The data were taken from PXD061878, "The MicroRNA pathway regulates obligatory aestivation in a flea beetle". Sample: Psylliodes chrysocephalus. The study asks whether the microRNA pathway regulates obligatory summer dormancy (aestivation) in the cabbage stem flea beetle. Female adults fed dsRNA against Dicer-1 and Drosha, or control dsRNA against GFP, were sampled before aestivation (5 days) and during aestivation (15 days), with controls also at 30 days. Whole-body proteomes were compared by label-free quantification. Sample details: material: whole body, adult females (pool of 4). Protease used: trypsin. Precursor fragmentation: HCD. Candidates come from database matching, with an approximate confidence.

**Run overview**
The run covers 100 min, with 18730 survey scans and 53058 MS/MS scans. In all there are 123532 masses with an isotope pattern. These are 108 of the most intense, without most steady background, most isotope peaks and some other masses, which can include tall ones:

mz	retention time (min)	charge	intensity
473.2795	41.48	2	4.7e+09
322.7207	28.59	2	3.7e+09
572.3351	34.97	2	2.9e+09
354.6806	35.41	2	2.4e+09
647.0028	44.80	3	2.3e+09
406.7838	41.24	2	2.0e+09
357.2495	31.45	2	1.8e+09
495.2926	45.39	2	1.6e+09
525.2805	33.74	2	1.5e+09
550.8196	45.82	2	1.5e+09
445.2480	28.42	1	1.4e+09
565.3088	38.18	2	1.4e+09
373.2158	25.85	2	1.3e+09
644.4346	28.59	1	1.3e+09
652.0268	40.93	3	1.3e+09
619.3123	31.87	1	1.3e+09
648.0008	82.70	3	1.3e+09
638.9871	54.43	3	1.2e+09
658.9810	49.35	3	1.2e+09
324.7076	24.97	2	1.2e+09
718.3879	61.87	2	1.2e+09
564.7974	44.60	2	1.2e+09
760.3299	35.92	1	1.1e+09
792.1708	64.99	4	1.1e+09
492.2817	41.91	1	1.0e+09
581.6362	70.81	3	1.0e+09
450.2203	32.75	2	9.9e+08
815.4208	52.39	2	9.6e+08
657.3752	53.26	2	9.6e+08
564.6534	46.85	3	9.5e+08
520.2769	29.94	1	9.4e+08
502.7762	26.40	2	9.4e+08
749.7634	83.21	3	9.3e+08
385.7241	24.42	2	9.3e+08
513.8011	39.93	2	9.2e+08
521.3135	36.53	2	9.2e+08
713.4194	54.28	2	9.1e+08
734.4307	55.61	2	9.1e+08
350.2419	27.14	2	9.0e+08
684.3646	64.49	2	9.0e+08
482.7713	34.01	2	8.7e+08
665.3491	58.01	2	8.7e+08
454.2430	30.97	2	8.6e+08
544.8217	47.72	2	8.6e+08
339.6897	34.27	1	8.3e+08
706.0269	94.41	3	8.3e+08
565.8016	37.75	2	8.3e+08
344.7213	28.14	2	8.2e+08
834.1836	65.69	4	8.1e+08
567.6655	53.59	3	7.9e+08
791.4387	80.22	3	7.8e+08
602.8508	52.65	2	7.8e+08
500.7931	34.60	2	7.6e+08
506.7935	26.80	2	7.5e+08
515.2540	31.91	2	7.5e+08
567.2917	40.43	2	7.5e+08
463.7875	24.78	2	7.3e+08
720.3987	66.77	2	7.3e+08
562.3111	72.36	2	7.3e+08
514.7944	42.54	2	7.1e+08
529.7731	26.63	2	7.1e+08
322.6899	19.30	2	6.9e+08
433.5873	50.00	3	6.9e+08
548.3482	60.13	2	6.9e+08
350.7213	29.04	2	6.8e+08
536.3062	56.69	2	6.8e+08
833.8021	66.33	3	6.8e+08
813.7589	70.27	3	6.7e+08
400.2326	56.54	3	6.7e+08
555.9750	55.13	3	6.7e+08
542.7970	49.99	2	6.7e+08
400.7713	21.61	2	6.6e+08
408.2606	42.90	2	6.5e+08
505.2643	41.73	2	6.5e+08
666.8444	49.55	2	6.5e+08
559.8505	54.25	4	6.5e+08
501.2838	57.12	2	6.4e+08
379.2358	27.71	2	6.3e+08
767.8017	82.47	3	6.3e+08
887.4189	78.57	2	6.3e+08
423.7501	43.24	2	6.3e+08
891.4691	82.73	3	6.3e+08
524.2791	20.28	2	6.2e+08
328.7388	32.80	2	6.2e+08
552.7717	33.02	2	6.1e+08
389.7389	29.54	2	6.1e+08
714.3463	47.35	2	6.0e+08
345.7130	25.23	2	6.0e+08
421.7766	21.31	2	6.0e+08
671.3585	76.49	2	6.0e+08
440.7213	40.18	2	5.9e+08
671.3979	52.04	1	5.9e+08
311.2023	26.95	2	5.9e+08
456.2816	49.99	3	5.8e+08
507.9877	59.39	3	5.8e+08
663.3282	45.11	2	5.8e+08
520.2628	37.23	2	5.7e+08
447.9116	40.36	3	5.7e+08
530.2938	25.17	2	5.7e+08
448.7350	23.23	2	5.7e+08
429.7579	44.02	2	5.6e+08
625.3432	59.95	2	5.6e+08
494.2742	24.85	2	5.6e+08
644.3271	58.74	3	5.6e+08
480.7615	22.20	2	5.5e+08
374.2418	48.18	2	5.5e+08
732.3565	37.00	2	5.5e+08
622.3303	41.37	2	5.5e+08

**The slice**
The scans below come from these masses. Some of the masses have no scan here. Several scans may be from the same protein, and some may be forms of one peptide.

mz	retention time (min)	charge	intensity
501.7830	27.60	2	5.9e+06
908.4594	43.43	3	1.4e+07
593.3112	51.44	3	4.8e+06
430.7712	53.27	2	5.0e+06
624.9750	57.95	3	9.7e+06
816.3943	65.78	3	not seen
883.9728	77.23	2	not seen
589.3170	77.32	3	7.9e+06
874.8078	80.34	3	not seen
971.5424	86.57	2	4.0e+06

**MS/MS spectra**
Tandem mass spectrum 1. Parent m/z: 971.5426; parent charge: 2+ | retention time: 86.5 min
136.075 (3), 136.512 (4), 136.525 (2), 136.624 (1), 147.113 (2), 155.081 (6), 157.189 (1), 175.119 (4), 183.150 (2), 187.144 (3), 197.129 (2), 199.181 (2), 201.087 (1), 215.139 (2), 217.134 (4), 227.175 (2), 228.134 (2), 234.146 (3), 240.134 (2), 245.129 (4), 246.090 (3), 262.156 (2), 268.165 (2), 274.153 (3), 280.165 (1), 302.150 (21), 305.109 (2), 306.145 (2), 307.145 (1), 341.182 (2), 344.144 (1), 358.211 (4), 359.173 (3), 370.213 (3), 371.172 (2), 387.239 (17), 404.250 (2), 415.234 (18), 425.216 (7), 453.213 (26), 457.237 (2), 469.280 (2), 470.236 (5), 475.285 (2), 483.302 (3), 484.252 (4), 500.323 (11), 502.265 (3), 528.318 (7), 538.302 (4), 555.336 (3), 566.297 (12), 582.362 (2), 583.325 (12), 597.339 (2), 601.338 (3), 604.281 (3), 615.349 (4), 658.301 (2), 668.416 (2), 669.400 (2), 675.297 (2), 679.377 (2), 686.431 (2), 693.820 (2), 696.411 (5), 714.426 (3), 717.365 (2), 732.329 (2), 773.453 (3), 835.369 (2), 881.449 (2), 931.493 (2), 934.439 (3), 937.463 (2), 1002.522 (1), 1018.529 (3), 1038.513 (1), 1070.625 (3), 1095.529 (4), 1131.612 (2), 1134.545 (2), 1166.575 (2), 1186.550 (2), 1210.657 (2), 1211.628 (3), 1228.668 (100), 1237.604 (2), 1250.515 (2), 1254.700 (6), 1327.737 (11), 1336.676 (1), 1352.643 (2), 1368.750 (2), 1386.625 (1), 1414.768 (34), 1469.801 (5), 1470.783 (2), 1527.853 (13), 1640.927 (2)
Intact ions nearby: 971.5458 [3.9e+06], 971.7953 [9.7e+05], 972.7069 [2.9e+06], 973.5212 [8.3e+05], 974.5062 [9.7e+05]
Peak identities:
175.119 y1
604.281 y4
717.365 y5
931.493 y7
1018.529 y8
1131.612 y9
1228.668 y10
1327.737 y11
1414.768 y12
1527.853 y13
1640.927 y14
155.081 b2
302.150 b3
415.234 b4
528.318 b5
615.349 b6
1210.657 y10-H2O
597.339 b6-H2O
696.411 b7-H2O
274.153 a3
387.239 a4
500.323 a5
187.144 internal TI-CO
197.129 internal VP
199.181 internal LI-CO
215.139 internal TI
217.134 internal PF-CO
227.175 internal LI
228.134 internal IN
245.129 internal PF
358.211 internal PFL
Interpretation: GPFLISVPLSTIINWER 0.99

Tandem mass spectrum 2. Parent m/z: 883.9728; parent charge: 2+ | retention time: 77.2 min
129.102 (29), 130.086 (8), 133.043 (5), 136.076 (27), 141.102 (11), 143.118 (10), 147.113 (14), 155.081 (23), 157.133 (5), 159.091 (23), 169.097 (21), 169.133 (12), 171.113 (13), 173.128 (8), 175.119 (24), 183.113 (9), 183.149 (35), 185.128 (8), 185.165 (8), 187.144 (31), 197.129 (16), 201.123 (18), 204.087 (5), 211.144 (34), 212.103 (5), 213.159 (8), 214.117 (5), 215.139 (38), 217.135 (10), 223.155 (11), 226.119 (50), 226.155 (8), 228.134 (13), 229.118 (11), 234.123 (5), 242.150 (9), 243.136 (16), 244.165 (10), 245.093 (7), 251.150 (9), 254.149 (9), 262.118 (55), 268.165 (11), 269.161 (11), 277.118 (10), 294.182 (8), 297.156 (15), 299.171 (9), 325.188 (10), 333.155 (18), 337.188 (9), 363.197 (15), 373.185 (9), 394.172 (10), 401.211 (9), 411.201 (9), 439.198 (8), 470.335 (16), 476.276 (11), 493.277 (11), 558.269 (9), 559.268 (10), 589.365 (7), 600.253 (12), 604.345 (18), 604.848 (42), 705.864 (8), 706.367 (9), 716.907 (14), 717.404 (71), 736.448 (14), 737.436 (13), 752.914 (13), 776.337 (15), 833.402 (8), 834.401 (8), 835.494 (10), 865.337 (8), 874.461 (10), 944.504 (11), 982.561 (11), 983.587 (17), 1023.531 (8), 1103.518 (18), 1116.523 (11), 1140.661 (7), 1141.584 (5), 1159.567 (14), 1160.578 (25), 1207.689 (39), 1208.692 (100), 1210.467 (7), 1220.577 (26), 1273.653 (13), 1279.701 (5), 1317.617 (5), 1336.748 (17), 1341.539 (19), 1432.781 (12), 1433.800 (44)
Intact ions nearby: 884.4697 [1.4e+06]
Peak identities:
175.119 y1
363.197 y3
476.276 y4
589.365 y5
736.448 y6
835.494 y7
982.561 y8
1207.689 y10
604.345 y10(2+)
1432.781 y13
716.907 y13(2+)
262.118 b2
333.155 b3
558.269 b6
245.093 b2-NH3
1159.567 b11-NH3
234.123 a2
874.461 prec-NH3(2+)
559.268 b6 isotope
604.848 y10(2+) isotope
717.404 y13(2+) isotope
1160.578 b11-NH3 isotope
1208.692 y10 isotope
Interpretation: FNAPGAPQFVFLLSTR isolated at M+2 0.90

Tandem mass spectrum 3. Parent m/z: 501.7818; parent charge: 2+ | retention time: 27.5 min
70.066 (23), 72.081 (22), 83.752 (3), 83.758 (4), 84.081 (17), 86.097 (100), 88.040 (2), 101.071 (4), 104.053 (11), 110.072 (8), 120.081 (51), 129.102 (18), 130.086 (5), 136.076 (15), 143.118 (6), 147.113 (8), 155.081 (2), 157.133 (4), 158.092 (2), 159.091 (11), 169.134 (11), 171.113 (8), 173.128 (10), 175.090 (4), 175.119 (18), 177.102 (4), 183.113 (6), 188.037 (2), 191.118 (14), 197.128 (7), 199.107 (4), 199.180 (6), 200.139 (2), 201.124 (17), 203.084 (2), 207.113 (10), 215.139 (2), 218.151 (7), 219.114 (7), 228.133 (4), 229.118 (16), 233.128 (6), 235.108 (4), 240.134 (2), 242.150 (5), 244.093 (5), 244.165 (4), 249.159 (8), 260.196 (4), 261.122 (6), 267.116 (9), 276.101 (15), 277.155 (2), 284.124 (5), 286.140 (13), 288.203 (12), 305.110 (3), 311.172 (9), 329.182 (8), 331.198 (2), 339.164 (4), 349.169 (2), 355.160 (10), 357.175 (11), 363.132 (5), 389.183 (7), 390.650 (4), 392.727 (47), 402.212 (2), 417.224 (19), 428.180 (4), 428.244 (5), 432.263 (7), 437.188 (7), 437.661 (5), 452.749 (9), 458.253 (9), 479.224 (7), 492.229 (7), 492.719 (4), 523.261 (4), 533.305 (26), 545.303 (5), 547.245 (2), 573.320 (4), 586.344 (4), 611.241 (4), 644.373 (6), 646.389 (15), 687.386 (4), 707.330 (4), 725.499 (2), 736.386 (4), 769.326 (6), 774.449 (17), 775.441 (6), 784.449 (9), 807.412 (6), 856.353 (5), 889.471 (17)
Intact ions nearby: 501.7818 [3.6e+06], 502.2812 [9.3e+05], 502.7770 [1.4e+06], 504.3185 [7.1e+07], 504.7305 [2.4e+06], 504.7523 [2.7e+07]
Peak identities:
175.119 y1
288.203 y2
533.305 y5
646.389 y6
774.449 y8
889.471 y9
229.118 b2
286.140 b3
357.175 b4
158.092 y1-NH3
339.164 b4-H2O
201.124 a2
329.182 a4
242.150 internal GAI
244.093 internal DGA
86.097 L/I immonium
88.040 D immonium
Interpretation: IDGAITGSLR 0.99

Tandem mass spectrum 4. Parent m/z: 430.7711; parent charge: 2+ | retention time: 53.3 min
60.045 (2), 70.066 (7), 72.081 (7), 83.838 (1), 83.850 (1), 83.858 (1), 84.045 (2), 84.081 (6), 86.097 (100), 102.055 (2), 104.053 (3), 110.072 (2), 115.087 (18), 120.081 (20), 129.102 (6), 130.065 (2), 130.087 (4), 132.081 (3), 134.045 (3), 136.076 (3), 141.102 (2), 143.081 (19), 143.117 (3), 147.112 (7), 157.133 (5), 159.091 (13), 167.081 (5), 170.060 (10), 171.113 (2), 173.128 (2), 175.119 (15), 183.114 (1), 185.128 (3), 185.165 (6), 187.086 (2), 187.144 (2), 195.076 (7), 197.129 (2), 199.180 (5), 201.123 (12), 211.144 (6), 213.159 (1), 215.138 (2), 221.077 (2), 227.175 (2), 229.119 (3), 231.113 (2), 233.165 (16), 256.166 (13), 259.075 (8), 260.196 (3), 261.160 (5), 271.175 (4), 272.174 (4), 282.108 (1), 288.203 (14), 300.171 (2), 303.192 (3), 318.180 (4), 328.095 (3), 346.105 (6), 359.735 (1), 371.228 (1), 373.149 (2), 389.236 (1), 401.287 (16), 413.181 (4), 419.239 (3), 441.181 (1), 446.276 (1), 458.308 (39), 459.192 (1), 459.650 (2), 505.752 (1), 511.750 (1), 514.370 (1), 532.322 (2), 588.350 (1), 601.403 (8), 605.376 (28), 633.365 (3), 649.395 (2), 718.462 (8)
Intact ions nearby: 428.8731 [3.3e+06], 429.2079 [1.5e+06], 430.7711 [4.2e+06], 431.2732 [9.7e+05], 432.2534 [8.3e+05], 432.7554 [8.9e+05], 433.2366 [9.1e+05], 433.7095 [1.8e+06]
Peak identities:
175.119 y1
288.203 y2
401.287 y3
458.308 y4
605.376 y5
303.192 y5(2+)
718.462 y6
359.735 y6(2+)
143.081 b2
256.166 b3
271.175 y2-NH3
588.350 y5-NH3
115.087 a2
143.117 internal GI-CO
157.133 internal AL-CO
171.113 internal GI
185.128 internal AL
199.180 internal IL-CO
227.175 internal IL
233.165 internal LF-CO
261.160 internal LF
318.180 internal LFG
86.097 L/I immonium
120.081 F immonium
Interpretation: AALFGILR 0.99

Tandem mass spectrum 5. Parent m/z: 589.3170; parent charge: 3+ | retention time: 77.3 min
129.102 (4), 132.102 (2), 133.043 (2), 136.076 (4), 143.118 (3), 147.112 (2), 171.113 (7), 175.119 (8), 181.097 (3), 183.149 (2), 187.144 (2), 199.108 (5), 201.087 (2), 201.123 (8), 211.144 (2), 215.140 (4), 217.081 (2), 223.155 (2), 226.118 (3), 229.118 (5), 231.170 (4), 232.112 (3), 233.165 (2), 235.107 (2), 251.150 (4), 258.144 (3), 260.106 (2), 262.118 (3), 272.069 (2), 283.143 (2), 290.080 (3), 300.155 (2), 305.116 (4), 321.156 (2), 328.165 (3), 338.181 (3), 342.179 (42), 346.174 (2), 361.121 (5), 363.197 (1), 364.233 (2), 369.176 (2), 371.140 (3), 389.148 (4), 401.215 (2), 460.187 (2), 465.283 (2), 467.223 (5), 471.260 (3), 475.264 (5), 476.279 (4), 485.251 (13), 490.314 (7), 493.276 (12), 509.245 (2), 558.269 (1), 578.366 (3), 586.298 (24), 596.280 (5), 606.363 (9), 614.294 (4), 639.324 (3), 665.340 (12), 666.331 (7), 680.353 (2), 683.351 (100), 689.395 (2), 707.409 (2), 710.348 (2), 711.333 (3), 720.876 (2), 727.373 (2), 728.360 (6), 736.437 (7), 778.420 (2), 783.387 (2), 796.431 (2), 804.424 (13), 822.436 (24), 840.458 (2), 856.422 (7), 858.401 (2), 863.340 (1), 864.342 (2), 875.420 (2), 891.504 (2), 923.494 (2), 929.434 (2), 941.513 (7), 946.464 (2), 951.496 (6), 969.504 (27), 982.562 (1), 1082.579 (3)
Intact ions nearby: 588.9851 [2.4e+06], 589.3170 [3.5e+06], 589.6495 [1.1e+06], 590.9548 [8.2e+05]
Peak identities:
175.119 y1
338.181 y2
485.251 y3
586.298 y4
683.351 y5
342.179 y5(2+)
796.431 y6
493.276 b4
606.363 b5
707.409 b6
822.436 b7
969.504 b8
1082.579 b9
321.156 y2-NH3
665.340 y5-H2O
666.331 y5-NH3
778.420 y6-H2O
475.264 b4-H2O
689.395 b6-H2O
804.424 b7-H2O
951.496 b8-H2O
215.140 a2
465.283 a4
578.366 a5
941.513 a8
171.113 internal PT-CO
181.097 internal PT-H2O
183.149 internal LP-CO
199.108 internal PT
211.144 internal LP
217.081 internal TD
223.155 internal IH-CO
251.150 internal IH
328.165 internal PTF-H2O
346.174 internal PTF
364.233 internal LIH
467.223 internal HITD
136.076 Y immonium
Interpretation: ELIHITDFLPTFYR isolated at M+1 0.90

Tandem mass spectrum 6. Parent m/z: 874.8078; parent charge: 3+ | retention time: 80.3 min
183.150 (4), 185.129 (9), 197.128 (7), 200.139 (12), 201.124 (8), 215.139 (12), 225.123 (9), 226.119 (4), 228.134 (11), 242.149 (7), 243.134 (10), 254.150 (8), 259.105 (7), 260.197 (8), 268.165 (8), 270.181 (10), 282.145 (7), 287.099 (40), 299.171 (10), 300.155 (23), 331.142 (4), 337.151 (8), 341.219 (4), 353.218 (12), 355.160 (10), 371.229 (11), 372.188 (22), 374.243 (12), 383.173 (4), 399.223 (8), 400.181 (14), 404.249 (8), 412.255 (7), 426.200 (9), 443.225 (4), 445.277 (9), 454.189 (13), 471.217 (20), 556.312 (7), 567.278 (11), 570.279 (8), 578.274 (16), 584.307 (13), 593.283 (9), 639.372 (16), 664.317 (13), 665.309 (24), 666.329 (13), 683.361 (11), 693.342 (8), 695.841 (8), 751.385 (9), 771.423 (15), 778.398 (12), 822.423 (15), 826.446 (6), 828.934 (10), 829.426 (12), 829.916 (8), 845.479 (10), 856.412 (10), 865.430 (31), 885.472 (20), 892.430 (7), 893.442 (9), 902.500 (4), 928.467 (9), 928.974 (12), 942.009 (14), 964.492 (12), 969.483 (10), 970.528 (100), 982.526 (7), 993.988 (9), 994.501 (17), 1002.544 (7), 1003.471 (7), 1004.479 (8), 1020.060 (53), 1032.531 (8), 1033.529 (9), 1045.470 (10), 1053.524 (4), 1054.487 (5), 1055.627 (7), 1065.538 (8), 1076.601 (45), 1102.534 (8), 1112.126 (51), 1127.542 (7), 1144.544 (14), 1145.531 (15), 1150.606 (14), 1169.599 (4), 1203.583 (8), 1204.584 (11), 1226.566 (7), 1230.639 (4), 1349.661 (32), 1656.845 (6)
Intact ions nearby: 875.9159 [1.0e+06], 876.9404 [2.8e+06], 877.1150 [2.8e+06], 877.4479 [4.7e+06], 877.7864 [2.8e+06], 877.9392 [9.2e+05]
Peak identities:
260.197 y2
374.243 y3
445.277 y4
1055.627 y9
771.423 y13(2+)
1656.845 y14
828.934 y14(2+)
885.472 y15(2+)
942.009 y16(2+)
970.528 y17(2+)
1020.060 y18(2+)
1076.601 y19(2+)
1112.126 y20(2+)
287.099 b3
400.181 b4
471.217 b5
584.307 b6
683.361 b7
454.189 b5-NH3
567.278 b6-NH3
259.105 a3
372.188 a4
443.225 a5
556.312 a6
270.181 internal LVG
299.171 internal NIA
341.219 internal LNL
399.223 internal GLID
412.255 internal NIAL
Interpretation: GDNIALVGLIDEEIDNRLNLANIK 0.99

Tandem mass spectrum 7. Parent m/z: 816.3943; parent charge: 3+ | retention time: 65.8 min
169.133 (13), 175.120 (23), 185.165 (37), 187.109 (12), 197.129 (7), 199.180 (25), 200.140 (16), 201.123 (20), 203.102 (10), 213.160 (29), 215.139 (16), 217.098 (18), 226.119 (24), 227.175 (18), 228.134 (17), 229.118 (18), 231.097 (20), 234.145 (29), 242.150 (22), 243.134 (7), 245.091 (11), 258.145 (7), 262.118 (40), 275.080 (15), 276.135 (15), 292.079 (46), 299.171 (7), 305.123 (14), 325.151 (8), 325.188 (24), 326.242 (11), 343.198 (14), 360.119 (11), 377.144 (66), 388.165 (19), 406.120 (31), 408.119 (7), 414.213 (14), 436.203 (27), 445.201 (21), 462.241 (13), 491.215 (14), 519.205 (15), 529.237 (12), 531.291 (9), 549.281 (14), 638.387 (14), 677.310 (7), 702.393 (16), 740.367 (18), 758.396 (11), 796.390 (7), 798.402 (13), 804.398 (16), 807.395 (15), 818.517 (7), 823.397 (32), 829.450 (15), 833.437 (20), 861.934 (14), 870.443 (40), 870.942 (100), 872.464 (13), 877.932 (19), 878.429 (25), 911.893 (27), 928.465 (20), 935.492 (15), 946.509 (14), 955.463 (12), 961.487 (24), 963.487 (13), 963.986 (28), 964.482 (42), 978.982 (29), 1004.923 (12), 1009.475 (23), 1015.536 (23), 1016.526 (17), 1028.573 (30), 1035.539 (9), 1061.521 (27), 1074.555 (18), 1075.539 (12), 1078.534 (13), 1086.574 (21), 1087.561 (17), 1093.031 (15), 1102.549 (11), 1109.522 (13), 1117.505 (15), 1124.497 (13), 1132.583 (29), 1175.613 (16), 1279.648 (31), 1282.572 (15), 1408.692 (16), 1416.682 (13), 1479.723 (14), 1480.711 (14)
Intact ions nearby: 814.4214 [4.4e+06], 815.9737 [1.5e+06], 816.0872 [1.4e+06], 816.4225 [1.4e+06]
Peak identities:
833.437 y7
946.509 y8
1132.583 y10
1279.648 y11
1408.692 y12
1479.723 y13
740.367 y13(2+)
804.398 y14(2+)
877.932 y15(2+)
928.465 y16(2+)
978.982 y17(2+)
1093.031 y19(2+)
262.118 b2
377.144 b3
245.091 b2-NH3
360.119 b3-NH3
878.429 y15(2+) isotope
Interpretation: FNDLTTFQAEFADISKEDQVK isolated at M+1 0.99

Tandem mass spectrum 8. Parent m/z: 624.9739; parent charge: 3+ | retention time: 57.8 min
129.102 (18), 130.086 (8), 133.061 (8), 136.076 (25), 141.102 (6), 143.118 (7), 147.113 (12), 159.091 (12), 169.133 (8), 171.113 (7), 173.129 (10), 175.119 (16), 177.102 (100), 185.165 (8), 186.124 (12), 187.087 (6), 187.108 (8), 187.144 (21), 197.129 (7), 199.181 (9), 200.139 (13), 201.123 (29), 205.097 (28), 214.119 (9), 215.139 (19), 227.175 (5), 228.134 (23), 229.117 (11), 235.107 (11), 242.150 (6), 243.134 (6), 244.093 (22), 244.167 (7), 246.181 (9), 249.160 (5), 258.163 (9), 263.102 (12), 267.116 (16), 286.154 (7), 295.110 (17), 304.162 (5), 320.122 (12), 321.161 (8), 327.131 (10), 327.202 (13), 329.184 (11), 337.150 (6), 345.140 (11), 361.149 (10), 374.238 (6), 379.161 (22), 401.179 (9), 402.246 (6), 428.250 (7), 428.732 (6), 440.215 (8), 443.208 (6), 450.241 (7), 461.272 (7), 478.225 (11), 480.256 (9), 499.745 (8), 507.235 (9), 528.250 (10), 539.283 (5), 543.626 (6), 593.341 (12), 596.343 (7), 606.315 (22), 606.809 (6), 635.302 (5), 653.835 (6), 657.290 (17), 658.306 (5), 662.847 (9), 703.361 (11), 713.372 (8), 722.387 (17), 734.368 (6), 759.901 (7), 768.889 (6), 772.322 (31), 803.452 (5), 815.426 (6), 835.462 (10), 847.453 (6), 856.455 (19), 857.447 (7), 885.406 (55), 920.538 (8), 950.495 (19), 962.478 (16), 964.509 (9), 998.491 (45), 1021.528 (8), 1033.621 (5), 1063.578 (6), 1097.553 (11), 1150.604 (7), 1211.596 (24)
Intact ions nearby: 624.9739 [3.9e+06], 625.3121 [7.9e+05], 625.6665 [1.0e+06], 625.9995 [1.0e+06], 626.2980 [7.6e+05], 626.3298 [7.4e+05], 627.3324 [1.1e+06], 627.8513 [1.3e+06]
Peak identities:
175.119 y1
304.162 y2
528.250 y4
657.290 y5
772.322 y6
885.406 y7
443.208 y7(2+)
998.491 y8
499.745 y8(2+)
1097.553 y9
1211.596 y10
662.847 y11(2+)
713.372 y12(2+)
205.097 b2
320.122 b3
286.154 y2-H2O
653.835 y11-H2O(2+)
768.889 y13-NH3(2+)
187.087 b2-H2O
177.102 a2
327.131 internal DQT-H2O
327.202 internal INV
329.184 internal TIN
345.140 internal DQT
428.250 internal TINV
Interpretation: GFDQTINVILDESHER 0.99

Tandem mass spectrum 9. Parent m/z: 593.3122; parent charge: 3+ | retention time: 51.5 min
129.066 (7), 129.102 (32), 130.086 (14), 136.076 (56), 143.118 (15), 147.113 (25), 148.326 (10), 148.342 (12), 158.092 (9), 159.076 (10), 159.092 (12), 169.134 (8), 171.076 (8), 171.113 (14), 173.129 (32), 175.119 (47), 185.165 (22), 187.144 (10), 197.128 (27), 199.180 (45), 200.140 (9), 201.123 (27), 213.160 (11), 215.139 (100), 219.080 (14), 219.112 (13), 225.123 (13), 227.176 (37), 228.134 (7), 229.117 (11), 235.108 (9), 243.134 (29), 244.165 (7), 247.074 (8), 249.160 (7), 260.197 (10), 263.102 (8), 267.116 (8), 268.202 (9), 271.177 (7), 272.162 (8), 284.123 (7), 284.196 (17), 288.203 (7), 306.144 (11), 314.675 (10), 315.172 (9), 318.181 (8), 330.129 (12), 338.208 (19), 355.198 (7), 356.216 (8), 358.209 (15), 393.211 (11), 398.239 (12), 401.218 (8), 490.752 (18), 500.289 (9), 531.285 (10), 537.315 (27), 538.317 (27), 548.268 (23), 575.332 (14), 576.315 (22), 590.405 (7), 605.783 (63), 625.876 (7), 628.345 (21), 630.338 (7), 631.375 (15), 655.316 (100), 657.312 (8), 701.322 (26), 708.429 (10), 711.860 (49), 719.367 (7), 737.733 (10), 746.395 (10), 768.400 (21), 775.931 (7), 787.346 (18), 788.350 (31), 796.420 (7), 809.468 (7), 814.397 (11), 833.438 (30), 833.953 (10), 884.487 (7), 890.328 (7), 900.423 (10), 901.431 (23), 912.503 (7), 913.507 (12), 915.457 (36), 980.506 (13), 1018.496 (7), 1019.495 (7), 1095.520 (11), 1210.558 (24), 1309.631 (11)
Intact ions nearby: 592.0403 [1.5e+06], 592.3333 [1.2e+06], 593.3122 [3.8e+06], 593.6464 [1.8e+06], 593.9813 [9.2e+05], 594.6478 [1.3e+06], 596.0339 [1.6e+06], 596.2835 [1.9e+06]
Peak identities:
147.113 y1
260.197 y2
631.375 y5
746.395 y6
833.438 y7
980.506 y8
490.752 y8(2+)
1095.520 y9
548.268 y9(2+)
1210.558 y10
605.783 y10(2+)
1309.631 y11
655.316 y11(2+)
711.860 y12(2+)
768.400 y13(2+)
243.134 b2
356.216 b3
129.102 y1-H2O
130.086 y1-NH3
225.123 b2-H2O
338.208 b3-H2O
215.139 a2
330.129 internal VDD
Interpretation: EILLVDDFSDKENLK 0.99

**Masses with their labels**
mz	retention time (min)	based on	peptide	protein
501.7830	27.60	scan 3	IDGAITGSLR	Chromodomain-helicase-DNA-binding protein Mi-2 homolog (A0A9P0D6I8)
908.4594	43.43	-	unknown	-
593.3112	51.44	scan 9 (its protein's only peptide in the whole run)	EILLVDDFSDKENLK	Polypeptide N-acetylgalactosaminyltransferase (A0A9P0D422) (rests on one peptide)
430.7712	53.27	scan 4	AALFGILR	Cytochrome P450 (A0A9P0CHQ0)
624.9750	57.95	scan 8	GFDQTINVILDESHER	LSM8
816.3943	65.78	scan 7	FNDLTTFQAEFADISKEDQVK isolated at M+1	Chromodomain-helicase-DNA-binding protein Mi-2 homolog (A0A9P0D6I8)
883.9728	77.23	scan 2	FNAPGAPQFVFLLSTR isolated at M+2	Chromodomain-helicase-DNA-binding protein Mi-2 homolog (A0A9P0D6I8)
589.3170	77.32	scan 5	ELIHITDFLPTFYR isolated at M+1	-
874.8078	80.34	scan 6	GDNIALVGLIDEEIDNRLNLANIK	LSM8
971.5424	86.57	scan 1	GPFLISVPLSTIINWER	Chromodomain-helicase-DNA-binding protein Mi-2 homolog (A0A9P0D6I8)

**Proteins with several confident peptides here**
- Scans 1, 2, 3 and 7: 4 peptides of Chromodomain-helicase-DNA-binding protein Mi-2 homolog (PSYICH_LOCUS12268, A0A9P0D6I8). These scans cover residues 776-792, 922-942, 1094-1103 and 1110-1125 of its 2016 residues.
- Scans 6 and 8: 2 peptides of U6 snRNA-associated Sm-like protein LSm8 (LSM8, A0A9P0D829). These scans cover residues 29-44 and 64-87 of its 96 residues.